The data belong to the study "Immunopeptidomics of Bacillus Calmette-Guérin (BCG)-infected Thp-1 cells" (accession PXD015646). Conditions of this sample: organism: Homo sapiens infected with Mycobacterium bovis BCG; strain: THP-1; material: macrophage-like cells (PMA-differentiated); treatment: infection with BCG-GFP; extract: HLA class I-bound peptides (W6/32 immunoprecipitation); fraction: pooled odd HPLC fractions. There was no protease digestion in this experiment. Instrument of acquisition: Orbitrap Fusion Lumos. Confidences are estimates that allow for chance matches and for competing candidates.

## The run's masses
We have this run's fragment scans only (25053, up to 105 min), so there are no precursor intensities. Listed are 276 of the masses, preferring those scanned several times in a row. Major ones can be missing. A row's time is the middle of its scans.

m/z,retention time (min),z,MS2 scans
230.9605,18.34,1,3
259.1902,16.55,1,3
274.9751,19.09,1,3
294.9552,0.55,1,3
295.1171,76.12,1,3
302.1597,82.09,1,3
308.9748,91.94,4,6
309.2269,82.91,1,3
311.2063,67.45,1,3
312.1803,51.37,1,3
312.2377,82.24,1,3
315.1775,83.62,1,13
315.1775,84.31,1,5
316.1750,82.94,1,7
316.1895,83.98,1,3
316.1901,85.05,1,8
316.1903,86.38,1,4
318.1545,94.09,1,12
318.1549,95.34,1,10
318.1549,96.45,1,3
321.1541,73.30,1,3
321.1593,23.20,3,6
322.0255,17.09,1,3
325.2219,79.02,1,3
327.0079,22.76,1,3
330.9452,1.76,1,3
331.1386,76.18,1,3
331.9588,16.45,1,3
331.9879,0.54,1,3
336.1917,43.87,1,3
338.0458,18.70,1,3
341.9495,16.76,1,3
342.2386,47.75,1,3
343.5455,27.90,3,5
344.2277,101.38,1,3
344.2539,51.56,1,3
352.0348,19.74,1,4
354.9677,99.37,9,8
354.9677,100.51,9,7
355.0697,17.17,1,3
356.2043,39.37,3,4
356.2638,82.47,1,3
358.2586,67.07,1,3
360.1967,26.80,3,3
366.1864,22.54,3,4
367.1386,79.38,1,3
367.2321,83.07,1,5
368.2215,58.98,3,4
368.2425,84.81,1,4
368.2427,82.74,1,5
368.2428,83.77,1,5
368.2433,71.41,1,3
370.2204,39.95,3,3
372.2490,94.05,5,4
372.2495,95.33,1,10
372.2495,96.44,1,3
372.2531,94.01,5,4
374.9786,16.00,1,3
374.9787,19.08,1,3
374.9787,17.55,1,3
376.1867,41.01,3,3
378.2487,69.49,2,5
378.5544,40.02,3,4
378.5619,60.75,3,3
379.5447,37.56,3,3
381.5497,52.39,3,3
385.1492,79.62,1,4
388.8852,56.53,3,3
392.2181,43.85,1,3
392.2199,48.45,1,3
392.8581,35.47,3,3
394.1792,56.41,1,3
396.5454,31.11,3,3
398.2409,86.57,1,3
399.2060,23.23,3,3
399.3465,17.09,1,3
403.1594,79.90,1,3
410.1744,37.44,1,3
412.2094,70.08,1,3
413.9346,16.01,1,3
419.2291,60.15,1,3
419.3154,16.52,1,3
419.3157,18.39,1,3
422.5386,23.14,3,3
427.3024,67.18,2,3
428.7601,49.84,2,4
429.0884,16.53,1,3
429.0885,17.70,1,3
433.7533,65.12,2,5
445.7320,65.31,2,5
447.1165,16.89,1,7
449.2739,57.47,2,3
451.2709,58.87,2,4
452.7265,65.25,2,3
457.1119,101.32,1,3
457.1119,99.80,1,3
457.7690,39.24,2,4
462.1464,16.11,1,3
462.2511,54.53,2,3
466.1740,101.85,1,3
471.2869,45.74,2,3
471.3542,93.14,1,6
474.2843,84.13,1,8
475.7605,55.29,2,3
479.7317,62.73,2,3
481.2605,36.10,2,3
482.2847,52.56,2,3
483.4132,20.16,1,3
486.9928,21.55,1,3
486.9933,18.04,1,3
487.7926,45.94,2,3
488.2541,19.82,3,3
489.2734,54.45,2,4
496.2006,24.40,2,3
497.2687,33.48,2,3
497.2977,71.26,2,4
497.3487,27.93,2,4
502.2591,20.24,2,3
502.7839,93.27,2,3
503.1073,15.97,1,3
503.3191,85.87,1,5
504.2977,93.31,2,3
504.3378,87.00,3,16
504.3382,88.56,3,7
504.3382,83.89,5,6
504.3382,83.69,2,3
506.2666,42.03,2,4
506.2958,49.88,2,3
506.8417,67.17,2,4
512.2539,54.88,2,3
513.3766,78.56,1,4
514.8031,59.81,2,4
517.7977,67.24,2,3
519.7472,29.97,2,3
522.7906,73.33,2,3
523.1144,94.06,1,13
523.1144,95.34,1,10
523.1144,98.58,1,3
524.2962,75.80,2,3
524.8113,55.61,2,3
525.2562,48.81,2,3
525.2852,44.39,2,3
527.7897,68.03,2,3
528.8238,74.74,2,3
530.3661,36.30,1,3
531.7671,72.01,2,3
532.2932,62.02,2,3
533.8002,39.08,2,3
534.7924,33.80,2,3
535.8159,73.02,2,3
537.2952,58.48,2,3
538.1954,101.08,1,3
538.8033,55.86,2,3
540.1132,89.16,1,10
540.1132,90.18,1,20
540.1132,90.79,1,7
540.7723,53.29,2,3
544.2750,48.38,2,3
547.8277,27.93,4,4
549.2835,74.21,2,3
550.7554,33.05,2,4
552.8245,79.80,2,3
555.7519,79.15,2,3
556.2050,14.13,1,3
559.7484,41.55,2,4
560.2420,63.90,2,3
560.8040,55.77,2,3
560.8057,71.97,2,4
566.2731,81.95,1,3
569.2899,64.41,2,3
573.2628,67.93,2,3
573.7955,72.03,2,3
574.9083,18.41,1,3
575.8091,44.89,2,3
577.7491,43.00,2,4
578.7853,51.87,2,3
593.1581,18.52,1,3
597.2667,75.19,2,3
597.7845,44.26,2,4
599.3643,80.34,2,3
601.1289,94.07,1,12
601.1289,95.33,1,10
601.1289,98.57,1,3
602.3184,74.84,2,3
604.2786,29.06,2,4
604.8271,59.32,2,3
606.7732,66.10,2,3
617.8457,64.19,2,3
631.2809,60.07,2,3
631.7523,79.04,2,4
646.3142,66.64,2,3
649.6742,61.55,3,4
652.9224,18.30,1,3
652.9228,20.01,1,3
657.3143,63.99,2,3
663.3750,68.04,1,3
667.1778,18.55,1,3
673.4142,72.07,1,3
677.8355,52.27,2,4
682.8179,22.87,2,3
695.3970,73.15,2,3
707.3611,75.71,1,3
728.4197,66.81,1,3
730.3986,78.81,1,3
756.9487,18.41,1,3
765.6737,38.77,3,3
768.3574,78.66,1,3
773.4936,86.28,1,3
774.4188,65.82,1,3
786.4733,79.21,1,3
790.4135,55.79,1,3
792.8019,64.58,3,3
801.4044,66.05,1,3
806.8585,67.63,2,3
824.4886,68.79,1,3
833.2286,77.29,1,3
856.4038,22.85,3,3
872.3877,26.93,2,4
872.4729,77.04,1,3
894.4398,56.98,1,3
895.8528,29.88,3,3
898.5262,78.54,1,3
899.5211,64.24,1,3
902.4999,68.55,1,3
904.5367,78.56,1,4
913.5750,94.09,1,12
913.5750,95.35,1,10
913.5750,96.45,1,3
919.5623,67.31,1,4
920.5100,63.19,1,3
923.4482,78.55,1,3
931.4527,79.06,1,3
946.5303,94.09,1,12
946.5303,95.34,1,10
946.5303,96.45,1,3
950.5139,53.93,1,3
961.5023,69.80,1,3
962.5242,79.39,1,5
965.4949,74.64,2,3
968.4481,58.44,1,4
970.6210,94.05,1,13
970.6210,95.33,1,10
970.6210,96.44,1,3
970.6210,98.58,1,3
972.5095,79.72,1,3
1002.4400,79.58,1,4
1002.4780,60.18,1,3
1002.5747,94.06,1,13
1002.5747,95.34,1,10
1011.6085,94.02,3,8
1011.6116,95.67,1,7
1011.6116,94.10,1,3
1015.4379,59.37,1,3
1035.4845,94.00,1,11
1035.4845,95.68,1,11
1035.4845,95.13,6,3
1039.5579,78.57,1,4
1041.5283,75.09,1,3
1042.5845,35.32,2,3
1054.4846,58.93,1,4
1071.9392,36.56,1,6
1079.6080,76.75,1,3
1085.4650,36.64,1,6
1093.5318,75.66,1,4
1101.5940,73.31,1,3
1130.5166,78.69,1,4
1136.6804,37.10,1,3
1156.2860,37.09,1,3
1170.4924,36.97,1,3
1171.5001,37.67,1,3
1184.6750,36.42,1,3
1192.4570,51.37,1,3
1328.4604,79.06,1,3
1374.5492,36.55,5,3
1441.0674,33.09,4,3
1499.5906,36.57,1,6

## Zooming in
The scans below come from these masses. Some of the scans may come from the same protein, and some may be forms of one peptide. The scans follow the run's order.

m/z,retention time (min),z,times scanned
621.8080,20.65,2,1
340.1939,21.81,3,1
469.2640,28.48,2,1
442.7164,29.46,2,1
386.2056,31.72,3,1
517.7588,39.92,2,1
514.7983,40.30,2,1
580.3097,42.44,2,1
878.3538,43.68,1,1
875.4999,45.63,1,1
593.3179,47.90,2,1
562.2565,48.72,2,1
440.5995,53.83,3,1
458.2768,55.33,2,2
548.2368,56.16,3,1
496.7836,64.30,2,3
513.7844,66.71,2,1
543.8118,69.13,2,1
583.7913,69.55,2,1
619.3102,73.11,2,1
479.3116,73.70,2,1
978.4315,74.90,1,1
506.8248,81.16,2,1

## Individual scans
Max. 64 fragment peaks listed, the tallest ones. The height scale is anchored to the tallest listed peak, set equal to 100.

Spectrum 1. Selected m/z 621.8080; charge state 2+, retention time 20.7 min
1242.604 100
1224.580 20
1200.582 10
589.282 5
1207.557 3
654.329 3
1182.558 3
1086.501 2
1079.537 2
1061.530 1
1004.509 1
Best match: RPREDHGRGY
Certainty: fairly high
Assigned peaks:
589.28	y5+
654.33	b5+
1004.51	b8+
1061.53	b9+
1086.50	y9+
1242.60	precursor+

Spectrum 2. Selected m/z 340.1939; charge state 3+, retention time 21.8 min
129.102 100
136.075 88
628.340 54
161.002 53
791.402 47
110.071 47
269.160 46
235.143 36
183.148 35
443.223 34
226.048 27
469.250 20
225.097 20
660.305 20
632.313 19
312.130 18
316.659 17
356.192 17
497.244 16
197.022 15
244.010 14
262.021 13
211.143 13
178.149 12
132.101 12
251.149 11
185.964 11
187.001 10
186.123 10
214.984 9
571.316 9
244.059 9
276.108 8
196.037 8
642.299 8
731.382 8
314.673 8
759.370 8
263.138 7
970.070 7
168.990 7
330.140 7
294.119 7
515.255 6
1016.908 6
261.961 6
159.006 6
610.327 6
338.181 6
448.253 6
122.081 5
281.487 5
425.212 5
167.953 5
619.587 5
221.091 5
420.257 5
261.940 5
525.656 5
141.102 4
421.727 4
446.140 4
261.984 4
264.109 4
Best match: KVYGKSSHL
Certainty: high
Assigned peaks:
110.07	immonium H
132.10	y1+
136.08	immonium Y
211.14	b2-NH3+
251.15	y2-H2O+
269.16	y2+
294.12	int SSH-H2O
312.13	int SSH
314.67	y6++
338.18	y3-H2O+
356.19	y3+
420.26	a4+
425.21	y4-H2O+
443.22	y4+
448.25	b4+
571.32	y5+
610.33	y6-H2O+
628.34	y6+
791.40	y7+

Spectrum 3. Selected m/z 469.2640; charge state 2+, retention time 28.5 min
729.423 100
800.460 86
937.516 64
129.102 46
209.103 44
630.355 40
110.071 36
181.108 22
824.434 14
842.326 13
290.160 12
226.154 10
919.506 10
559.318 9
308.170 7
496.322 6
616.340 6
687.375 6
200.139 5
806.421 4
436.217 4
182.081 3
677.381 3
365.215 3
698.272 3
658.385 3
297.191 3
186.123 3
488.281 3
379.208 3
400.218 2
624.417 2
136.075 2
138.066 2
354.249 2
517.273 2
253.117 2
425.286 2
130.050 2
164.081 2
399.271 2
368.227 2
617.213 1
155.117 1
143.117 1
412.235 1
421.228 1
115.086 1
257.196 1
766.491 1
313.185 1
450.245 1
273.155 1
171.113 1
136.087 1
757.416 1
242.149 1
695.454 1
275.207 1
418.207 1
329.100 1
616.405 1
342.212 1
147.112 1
Best match: HAVAAAREL
Certainty: high
Assigned peaks:
110.07	immonium H
143.12	int AV-CO
171.11	int AV
181.11	a2+
209.10	b2+
242.15	int AVA
290.16	b3-H2O+
308.17	b3+
313.19	int AVAA
365.22	y7++
379.21	b4+
400.22	y3-NH3+
450.25	b5+
488.28	y4+
559.32	y5+
630.36	y6+
677.38	b7+
729.42	y7+
800.46	y8+
806.42	b8+
937.52	precursor+

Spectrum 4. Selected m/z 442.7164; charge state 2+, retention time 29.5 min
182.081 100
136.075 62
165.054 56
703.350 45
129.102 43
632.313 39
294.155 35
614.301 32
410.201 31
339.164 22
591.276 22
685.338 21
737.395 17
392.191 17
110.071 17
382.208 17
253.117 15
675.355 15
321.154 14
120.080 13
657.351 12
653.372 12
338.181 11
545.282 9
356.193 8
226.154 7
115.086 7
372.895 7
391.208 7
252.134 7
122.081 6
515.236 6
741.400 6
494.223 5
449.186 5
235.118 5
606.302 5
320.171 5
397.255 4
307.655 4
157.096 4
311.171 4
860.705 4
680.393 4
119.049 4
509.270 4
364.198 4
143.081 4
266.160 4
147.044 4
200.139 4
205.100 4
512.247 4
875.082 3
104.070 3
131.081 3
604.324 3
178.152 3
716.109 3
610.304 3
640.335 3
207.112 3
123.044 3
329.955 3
Best match: VGHPPGSAY
Certainty: high
Assigned peaks:
110.07	immonium H
129.10	a2+
136.08	immonium Y
157.10	b2+
182.08	y1+
235.12	int HP
252.13	int PPG
253.12	y2+
266.16	a3+
294.16	b3+
307.66	b7-H2O++
339.16	int PPGS
391.21	b4+
410.20	int PPGSA
494.22	y5+
545.28	b6+
591.28	y6+
614.30	b7-H2O+
632.31	b7+
675.36	a8+
685.34	b8-H2O+
703.35	b8+

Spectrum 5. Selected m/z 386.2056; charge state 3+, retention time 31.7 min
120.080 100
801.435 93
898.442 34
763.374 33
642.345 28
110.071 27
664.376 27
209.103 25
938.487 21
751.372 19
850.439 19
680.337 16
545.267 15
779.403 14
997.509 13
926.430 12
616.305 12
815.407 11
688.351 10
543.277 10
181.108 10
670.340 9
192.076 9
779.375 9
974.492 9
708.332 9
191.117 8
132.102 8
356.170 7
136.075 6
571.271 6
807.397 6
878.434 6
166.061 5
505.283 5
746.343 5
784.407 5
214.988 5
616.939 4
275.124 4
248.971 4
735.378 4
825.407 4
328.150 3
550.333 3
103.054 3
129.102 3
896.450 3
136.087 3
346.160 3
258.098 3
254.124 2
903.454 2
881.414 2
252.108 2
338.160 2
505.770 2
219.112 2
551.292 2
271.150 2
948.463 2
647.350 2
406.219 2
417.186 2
Best match: FAHHNRYVL
Certainty: high
Assigned peaks:
110.07	immonium H
120.08	immonium F
132.10	y1+
136.08	immonium Y
181.11	int AH-CO
191.12	a2+
209.10	int AH
219.11	b2+
252.11	int HN
271.15	int NR
275.12	int HH
338.16	b3-H2O+
346.16	int AHH
356.17	b3+
545.27	int HHNR
550.33	y4+
571.27	int HNRY
647.35	y5-NH3+
664.38	y5+
735.38	a6+
746.34	b6-NH3+
763.37	b6+
784.41	y6-NH3+
801.44	y6+
898.44	a7+
926.43	b7+
938.49	y7+

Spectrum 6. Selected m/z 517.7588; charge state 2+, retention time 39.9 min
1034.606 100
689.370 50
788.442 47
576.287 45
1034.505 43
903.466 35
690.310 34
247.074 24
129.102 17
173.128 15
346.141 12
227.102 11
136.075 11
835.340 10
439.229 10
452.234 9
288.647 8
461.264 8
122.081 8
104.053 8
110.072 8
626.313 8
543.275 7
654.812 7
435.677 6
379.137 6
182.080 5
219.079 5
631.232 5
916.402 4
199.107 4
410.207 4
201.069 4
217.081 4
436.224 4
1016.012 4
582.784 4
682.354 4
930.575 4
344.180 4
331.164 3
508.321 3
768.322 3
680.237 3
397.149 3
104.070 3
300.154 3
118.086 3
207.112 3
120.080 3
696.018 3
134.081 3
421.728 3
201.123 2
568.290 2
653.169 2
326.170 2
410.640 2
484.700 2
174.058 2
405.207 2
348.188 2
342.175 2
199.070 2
Best match: MDVLHRTY
Certainty: high
Assigned peaks:
104.05	immonium M
110.07	immonium H
136.08	immonium Y
182.08	y1+
219.08	a2+
247.07	b2+
288.65	y4++
346.14	b3+
439.23	y3+
452.23	y7++
576.29	y4+
689.37	y5+
788.44	y6+
903.47	y7+
1034.51	precursor+

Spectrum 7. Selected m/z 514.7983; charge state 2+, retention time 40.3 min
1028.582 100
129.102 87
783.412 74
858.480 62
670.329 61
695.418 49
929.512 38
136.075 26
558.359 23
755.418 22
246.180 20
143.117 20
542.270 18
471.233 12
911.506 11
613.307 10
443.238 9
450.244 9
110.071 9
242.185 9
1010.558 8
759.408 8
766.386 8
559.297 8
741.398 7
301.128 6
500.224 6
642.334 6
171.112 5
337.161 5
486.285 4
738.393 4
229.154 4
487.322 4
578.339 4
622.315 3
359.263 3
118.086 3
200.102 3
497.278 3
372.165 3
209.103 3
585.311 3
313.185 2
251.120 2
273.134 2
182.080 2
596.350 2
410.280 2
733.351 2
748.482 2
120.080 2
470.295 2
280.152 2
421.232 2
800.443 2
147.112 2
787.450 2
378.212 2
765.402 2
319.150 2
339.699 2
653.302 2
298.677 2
Best match: GLYHAQLKV
Certainty: high
Assigned peaks:
110.07	immonium H
118.09	y1+
136.08	immonium Y
143.12	a2+
171.11	b2+
200.10	int AQ
209.10	int HA
229.15	y2-NH3+
242.19	int LK
246.18	y2+
273.13	int YH-CO
301.13	int YH
313.19	int AQL
337.16	int HAQ
339.70	y6-NH3++
359.26	y3+
372.17	int YHA
421.23	y7-NH3++
443.24	a4+
450.24	int HAQL
470.30	y4-NH3+
471.23	b4+
486.29	y8++
487.32	y4+
500.22	int YHAQ
542.27	b5+
558.36	y5+
642.33	a6+
653.30	b6-NH3+
670.33	b6+
695.42	y6+
755.42	a7+
765.40	b7-H2O+
766.39	b7-NH3+
783.41	b7+
858.48	y7+
911.51	b8+
1028.58	precursor+

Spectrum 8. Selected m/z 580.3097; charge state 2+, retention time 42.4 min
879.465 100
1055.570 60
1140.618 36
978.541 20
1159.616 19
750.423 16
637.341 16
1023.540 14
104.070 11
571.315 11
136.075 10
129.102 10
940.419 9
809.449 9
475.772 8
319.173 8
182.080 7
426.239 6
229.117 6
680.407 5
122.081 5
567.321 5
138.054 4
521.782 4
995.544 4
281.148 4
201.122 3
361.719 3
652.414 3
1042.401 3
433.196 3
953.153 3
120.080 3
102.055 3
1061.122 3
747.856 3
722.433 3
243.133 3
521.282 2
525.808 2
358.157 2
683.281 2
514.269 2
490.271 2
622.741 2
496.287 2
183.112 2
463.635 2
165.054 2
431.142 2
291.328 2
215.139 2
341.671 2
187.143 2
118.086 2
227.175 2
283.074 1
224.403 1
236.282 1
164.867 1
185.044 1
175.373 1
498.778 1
Best match: TLREHLEVY
Certainty: high
Assigned peaks:
102.06	immonium E
136.08	immonium Y
182.08	y1+
187.14	a2+
201.12	int EV-CO
215.14	b2+
229.12	int EV
243.13	int LE
281.15	y2+
319.17	b5++
637.34	b5+
722.43	a6+
750.42	b6+
879.47	b7+
978.54	b8+

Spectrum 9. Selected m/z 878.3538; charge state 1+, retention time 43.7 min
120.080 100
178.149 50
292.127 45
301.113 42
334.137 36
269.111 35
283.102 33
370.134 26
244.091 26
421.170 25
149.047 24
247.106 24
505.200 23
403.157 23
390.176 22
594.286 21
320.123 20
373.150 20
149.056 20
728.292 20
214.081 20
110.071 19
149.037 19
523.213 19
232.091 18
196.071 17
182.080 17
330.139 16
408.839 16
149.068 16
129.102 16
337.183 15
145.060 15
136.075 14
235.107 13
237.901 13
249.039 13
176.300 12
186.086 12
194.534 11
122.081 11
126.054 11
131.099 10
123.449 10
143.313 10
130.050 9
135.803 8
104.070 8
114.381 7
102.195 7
Best match: SGFSGSSSY
Certainty: fairly high
Assigned peaks:
120.08	immonium F
136.08	immonium Y
145.06	b2+
182.08	y1+
214.08	int SGS-H2O
232.09	int SGS
269.11	y2+
292.13	b3+
505.20	b6-H2O+
523.21	b6+

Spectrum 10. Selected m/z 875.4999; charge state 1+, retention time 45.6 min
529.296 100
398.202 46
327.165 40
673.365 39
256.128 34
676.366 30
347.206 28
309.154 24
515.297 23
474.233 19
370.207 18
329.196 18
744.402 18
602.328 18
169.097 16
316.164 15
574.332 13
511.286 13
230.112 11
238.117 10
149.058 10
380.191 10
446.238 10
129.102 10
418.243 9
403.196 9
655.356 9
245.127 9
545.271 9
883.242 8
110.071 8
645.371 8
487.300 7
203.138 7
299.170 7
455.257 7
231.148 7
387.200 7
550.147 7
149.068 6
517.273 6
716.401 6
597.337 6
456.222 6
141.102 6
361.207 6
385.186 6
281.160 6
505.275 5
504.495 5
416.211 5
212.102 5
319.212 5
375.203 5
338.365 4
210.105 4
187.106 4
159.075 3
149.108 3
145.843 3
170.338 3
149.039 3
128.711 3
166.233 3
Best match: KAFPASAAL
Certainty: high
Assigned peaks:
203.14	y2+
212.10	int ASA-H2O
230.11	int ASA
238.12	int PAS-H2O
256.13	int PAS
316.16	int AFP
319.21	a3+
327.17	int PASA
347.21	b3+
361.21	y4+
387.20	int AFPA
398.20	int PASAA
403.20	int FPAS
487.30	a5+
511.29	y6-H2O+
515.30	b5+
529.30	y6+
574.33	a6+
602.33	b6+
645.37	a7+
655.36	b7-H2O+
673.37	b7+
676.37	y7+
744.40	b8+

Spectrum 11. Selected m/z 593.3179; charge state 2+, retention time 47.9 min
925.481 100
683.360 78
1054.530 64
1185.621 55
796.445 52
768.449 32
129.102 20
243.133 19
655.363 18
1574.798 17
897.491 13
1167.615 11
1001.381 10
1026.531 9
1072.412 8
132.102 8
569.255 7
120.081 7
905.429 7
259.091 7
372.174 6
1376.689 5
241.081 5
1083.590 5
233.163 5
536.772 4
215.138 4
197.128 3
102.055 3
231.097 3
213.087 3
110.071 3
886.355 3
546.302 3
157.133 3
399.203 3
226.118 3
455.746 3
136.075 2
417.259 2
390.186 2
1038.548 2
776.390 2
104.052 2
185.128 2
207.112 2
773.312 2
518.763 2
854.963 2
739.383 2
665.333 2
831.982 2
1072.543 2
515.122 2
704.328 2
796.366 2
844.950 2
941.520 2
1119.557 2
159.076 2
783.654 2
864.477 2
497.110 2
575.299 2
Best match: FIREHIEEL
Certainty: high
Assigned peaks:
102.06	immonium E
110.07	immonium H
120.08	immonium F
132.10	y1+
231.10	int EE-CO
233.16	a2+
241.08	int EE-H2O
243.13	y2-H2O+
259.09	int EE
372.17	y3-H2O+
390.19	y3+
417.26	b3+
518.76	b8-H2O++
546.30	b4+
655.36	a5+
683.36	b5+
768.45	a6+
796.45	b6+
897.49	a7+
925.48	b7+
1026.53	a8+
1038.55	y8+
1054.53	b8+
1185.62	precursor+

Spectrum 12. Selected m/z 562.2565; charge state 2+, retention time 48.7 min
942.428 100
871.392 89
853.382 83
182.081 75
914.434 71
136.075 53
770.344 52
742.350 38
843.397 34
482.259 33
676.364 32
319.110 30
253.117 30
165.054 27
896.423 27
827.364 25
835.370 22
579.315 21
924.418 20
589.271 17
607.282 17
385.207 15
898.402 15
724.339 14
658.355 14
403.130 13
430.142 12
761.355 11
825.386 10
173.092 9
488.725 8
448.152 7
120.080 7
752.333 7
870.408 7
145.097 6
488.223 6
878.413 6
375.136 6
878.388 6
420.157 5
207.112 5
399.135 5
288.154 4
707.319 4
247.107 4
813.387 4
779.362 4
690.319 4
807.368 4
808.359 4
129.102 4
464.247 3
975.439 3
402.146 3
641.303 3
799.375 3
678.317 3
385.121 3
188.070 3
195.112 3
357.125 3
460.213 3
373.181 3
Best match: ESRSFYTAY
Certainty: high
Assigned peaks:
120.08	immonium F
136.08	immonium Y
145.10	int TA-CO
173.09	int TA
182.08	y1+
253.12	y2+
373.18	b3+
460.21	b4+
488.73	y8-H2O++
589.27	b5-H2O+
607.28	b5+
742.35	a6+
752.33	b6-H2O+
770.34	b6+
843.40	a7+
853.38	b7-H2O+
871.39	b7+
914.43	a8+
924.42	b8-H2O+
942.43	b8+

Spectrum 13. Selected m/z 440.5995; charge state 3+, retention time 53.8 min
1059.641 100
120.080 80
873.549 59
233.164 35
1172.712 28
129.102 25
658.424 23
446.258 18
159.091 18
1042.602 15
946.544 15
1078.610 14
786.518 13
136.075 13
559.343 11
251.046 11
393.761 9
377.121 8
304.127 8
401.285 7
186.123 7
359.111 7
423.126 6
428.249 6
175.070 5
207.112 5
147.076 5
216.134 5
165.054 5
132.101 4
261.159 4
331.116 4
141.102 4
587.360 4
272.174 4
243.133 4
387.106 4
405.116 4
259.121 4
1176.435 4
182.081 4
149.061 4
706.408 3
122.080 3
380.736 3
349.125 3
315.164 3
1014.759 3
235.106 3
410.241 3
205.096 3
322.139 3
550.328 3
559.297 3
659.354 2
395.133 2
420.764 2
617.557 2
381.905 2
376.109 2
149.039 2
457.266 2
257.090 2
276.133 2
Best match: FLWSKKELRL
Certainty: high
Assigned peaks:
120.08	immonium F
132.10	y1+
159.09	immonium W
216.13	int SK
233.16	a2+
243.13	int EL
261.16	b2+
393.76	y6++
401.29	y3+
658.42	y5+
786.52	y6+
873.55	y7+
1042.60	y8-NH3+
1172.71	y9+

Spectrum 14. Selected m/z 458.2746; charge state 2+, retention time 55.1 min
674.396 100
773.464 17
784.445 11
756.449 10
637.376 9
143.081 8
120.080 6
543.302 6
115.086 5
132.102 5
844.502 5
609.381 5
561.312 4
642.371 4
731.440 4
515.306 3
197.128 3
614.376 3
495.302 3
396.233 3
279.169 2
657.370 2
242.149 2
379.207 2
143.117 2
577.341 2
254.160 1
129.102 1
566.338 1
Best match: AAVPRAAFL
Certainty: high
Assigned peaks:
115.09	a2+
120.08	immonium F
132.10	y1+
143.08	b2+
197.13	int VP
242.15	b3+
254.16	int PR
279.17	y2+
396.23	int PRAA
495.30	b5+
543.30	int PRAAF
566.34	b6+
577.34	y5+
609.38	a7+
637.38	b7+
657.37	y6-NH3+
674.40	y6+
756.45	a8+
773.46	y7+
784.45	b8+
844.50	y8+

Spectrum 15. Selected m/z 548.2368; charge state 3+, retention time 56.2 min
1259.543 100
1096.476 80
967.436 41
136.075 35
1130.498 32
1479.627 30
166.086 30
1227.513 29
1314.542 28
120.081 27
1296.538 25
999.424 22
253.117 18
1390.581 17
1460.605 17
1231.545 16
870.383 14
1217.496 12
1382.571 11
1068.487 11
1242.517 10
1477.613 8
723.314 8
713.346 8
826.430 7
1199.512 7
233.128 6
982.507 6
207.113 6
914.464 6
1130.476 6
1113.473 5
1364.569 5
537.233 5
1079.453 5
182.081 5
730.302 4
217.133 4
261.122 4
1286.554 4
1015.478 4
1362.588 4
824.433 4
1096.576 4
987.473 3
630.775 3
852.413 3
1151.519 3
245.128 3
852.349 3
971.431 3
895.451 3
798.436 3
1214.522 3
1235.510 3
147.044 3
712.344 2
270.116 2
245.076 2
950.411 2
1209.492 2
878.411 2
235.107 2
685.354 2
Best match: YPFEARNHDEMSF
Certainty: high
Assigned peaks:
120.08	immonium F
136.08	immonium Y
166.09	y1+
217.13	int PF-CO
233.13	a2+
235.11	y2-H2O+
245.08	int DE
245.13	int PF
253.12	y2+
261.12	b2+
537.23	b4+
730.30	b12-H2O++
878.41	b7+
987.47	a8+
1015.48	b8+
1113.47	b9-NH3+
1130.50	b9+
1217.50	y10-H2O+
1231.55	a10+
1235.51	y10+
1242.52	b10-NH3+
1259.54	b10+
1362.59	a11+
1364.57	y11-H2O+
1382.57	y11+
1390.58	b11+
1477.61	b12+
1479.63	y12+

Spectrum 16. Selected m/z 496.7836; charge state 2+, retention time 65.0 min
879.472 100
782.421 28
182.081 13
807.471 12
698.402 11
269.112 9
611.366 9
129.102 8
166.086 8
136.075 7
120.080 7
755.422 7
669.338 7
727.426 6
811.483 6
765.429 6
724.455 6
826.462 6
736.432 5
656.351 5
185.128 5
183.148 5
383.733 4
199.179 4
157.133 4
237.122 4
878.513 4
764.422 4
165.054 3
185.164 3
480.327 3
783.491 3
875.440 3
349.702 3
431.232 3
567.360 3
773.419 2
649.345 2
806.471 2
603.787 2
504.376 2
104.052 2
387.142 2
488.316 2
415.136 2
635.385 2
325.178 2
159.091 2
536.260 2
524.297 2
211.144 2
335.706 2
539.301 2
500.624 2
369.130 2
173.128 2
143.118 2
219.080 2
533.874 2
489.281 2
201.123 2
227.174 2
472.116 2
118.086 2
Best match: LPIRIMSY
Certainty: high
Assigned peaks:
104.05	immonium M
136.08	immonium Y
182.08	y1+
183.15	a2+
211.14	b2+
219.08	int MS
269.11	y2+
431.23	y7-H2O++
480.33	b4+
611.37	int PIRIM
669.34	y5+
698.40	int PIRIMS
724.46	b6+
782.42	y6+
783.49	a7+
811.48	b7+
879.47	y7+

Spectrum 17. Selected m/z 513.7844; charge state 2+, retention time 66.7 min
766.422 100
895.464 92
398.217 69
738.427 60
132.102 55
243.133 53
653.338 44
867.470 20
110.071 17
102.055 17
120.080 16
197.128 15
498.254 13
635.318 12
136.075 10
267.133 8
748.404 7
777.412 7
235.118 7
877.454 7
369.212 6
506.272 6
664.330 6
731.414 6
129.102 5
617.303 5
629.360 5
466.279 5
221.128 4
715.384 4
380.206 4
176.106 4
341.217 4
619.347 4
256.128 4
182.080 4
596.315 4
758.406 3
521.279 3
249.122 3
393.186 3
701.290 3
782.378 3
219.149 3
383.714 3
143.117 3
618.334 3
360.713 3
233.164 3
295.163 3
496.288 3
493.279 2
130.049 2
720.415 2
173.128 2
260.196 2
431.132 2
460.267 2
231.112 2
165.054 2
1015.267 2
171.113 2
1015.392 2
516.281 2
Best match: FLHPTGLEL
Certainty: fairly high
Assigned peaks:
102.06	immonium E
110.07	immonium H
120.08	immonium F
132.10	y1+
143.12	int GL-CO
171.11	int GL
233.16	a2+
235.12	int HP
243.13	y2-H2O+
256.13	int PTG
369.21	int PTGL
380.21	b3-H2O+
383.71	b7++
393.19	int HPTG
398.22	b3+
498.25	int PTGLE
596.32	b5+
653.34	b6+
738.43	a7+
748.40	b7-H2O+
766.42	b7+
867.47	a8+
877.45	b8-H2O+
895.46	b8+

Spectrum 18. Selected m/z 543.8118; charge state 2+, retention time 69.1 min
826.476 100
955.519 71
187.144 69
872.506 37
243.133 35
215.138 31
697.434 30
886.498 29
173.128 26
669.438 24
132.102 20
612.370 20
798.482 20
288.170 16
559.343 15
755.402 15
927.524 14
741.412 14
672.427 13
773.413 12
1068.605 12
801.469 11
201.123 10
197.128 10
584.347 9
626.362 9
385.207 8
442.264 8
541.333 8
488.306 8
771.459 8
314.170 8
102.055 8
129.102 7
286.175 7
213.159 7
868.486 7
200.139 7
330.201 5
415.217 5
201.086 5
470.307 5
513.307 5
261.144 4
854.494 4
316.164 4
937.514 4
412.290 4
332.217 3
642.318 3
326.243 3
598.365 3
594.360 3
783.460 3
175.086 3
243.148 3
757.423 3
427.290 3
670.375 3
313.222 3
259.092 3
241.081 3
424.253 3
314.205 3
Best match: unidentified
A peptide near this m/z would explain some peaks: TLAEIAKVEL (2+, m/z 543.82): y1+ 132.10, b2+ 215.14, y2+ 261.14, b3+ 286.18, b4+ 415.22, y4+ 488.31, y5+ 559.34, y6+ 672.43, y7+ 801.47, y8+ 872.51

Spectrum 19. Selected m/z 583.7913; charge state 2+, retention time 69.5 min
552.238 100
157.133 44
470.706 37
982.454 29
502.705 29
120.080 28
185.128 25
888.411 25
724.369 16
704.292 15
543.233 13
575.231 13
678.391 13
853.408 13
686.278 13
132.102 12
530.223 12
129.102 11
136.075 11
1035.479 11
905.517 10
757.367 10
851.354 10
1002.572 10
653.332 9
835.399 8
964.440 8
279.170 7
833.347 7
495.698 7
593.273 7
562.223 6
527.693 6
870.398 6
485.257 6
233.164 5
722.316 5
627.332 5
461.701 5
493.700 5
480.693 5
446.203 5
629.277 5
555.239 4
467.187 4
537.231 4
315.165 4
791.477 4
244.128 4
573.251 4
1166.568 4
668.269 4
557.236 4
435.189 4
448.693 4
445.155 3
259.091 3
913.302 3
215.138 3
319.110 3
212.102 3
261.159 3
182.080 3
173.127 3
Best match: ALEEADKMFL
Certainty: high
Assigned peaks:
120.08	immonium F
132.10	y1+
157.13	a2+
185.13	b2+
261.16	y2-H2O+
279.17	y2+
315.17	int ADK
445.16	int EEAD
446.20	int ADKM
629.28	b6+
653.33	y5+
724.37	y6+
757.37	b7+
835.40	y7-H2O+
853.41	y7+
870.40	b8-H2O+
888.41	b8+
964.44	y8-H2O+
982.45	y8+
1035.48	b9+
1166.57	precursor+
Probably co-isolated: YPNIGGIIRY (2+, m/z 583.32): y1+ 182.08, y6+ 678.39, y7+ 791.48, y8+ 905.52, y9+ 1002.57

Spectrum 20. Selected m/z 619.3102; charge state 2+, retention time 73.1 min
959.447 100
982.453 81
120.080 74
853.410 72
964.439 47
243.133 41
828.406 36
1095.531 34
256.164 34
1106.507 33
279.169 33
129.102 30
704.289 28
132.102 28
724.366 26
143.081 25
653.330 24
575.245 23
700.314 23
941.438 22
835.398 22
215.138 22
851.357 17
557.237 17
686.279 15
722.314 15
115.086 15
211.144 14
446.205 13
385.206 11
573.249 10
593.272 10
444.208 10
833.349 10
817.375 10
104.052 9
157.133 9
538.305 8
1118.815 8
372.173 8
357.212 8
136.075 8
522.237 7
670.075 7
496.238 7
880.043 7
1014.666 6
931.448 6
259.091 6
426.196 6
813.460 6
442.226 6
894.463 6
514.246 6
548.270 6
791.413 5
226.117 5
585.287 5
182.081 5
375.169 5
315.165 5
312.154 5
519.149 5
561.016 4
Against scan 19, this peptide measures about 71.04 Da heavier. Shared peaks include scan 19's y1+, y2+, y5+, y6+, y7+ and y8+. Moved by the same mass: scan 19's b2+ to 256.16 (b3+ here), b6+ to 700.31 (b7+ here), b7+ to 828.41 (b8+ here), b8+ to 959.45 (b9+ here), b9+ to 1106.51 (b10+ here).
Best match: AALEEADKMFL
Certainty: high
Assigned peaks:
104.05	immonium M
115.09	a2+
120.08	immonium F
132.10	y1+
143.08	b2+
215.14	int LE-CO
243.13	int LE
256.16	b3+
259.09	int EE
279.17	y2+
315.17	int ADK
357.21	a4+
372.17	int LEE
375.17	int DKM
385.21	b4+
444.21	int EADK
446.21	int ADKM
496.24	b5-H2O+
514.25	b5+
522.24	int DKMF
538.31	y4+
548.27	y9++
585.29	b6+
653.33	y5+
700.31	b7+
724.37	y6+
828.41	b8+
835.40	y7-H2O+
853.41	y7+
931.45	a9+
941.44	b9-H2O+
959.45	b9+
964.44	y8-H2O+
982.45	y8+
1095.53	y9+
1106.51	b10+

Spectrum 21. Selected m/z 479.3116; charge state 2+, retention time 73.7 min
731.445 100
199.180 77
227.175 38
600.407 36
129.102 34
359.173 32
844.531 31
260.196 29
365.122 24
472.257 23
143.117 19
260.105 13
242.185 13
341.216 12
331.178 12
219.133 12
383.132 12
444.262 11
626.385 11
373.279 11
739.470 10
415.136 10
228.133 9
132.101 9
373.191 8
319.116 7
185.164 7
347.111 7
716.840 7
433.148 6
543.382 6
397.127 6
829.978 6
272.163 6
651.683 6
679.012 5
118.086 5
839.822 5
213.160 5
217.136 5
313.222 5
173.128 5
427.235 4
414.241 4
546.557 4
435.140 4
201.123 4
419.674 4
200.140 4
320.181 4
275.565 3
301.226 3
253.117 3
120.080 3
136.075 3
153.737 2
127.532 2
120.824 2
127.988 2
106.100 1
Best match: ILMGAVIKI
Certainty: high
Assigned peaks:
132.10	y1+
185.16	int VI-CO
199.18	a2+
213.16	int VI
227.18	b2+
228.13	int GAV
242.19	y2-H2O+
260.11	int MGA
260.20	y2+
341.22	int GAVI
359.17	int MGAV
373.19	int LMGA
373.28	y3+
543.38	y5+
600.41	y6+
731.45	y7+
844.53	y8+

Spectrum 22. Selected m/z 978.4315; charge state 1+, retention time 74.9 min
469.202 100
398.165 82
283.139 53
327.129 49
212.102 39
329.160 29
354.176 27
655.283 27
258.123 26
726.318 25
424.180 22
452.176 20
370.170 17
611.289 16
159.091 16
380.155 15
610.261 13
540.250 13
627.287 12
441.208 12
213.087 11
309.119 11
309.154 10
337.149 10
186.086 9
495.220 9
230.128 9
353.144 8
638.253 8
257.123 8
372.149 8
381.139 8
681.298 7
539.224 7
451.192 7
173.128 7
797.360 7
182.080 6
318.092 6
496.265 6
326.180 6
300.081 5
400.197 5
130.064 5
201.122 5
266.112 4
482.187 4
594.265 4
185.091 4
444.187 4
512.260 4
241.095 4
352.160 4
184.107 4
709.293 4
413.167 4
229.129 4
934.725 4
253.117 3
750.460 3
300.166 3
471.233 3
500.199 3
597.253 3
Best match: DPNAAWAAY
Certainty: high
Assigned peaks:
159.09	immonium W
182.08	y1+
184.11	int PN-CO
185.09	a2+
186.09	int NA
212.10	int PN
213.09	b2+
230.13	int AW-CO
253.12	y2+
257.12	int NAA
258.12	int AW
283.14	int PNA
327.13	b3+
329.16	int AAW
354.18	int PNAA
370.17	a4+
380.16	b4-H2O+
381.14	b4-NH3+
398.17	b4+
400.20	int AAWA
441.21	a5+
451.19	b5-H2O+
452.18	b5-NH3+
469.20	b5+
611.29	int PNAAWA
627.29	a6+
638.25	b6-NH3+
655.28	b6+
709.29	b7-NH3+
726.32	b7+
797.36	b8+

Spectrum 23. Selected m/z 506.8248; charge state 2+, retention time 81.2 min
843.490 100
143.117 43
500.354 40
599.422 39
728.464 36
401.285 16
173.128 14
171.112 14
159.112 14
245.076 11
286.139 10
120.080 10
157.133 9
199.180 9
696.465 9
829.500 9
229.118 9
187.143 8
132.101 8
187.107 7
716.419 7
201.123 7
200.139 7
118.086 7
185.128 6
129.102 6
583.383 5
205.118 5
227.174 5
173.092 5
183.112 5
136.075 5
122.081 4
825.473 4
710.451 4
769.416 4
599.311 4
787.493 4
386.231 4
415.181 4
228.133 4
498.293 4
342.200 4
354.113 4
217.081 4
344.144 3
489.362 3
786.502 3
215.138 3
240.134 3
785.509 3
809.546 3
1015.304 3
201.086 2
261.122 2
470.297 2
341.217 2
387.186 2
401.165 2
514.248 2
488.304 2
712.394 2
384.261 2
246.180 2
Best match: none found

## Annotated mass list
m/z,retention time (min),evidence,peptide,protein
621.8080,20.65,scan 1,RPREDHGRGY,HNRNPU
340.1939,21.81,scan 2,KVYGKSSHL,KLF13 (or a close relative)
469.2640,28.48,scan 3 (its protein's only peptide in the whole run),HAVAAAREL,SH2B3 (rests on one peptide)
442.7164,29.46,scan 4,VGHPPGSAY,SMCR8
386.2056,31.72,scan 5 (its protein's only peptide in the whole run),FAHHNRYVL,FES (rests on one peptide)
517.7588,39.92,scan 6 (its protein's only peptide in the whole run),MDVLHRTY,OSBPL3 (rests on one peptide)
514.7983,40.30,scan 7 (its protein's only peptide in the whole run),GLYHAQLKV,GOLGB1 (rests on one peptide)
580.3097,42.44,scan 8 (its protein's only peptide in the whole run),TLREHLEVY,ABCA6 (rests on one peptide)
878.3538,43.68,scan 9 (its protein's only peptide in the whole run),SGFSGSSSY,DACT3 (rests on one peptide)
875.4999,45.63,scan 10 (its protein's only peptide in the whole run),KAFPASAAL,GPATCH8 (rests on one peptide)
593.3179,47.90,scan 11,FIREHIEEL,COPS2
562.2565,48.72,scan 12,ESRSFYTAY,QSOX1
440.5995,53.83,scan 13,FLWSKKELRL,AOC1
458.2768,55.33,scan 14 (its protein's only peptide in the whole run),AAVPRAAFL,ERP29 (rests on one peptide)
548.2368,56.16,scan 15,YPFEARNHDEMSF,ITSN2
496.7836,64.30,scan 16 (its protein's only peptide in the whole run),LPIRIMSY,PNPLA3 (rests on one peptide)
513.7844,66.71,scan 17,FLHPTGLEL,AOC1
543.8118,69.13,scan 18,no label,-
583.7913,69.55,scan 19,ALEEADKMFL,EID1
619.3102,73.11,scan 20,AALEEADKMFL,EID1
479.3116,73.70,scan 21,ILMGAVIKI,SLC9A8
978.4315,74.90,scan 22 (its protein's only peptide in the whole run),DPNAAWAAY,KHSRP (rests on one peptide)
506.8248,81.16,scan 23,no label,-

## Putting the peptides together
- Scans 13 and 17: 2 peptides of Diamine oxidase [copper-containing] (AOC1, P19801, Homo sapiens). These scans cover residues 47-56 and 211-219 of its 751 residues.
- Scans 19 and 20: 2 peptides of EP300-interacting inhibitor of differentiation 1 (EID1, Q9Y6B2, Homo sapiens). These scans cover residues 126-136 of its 187 residues.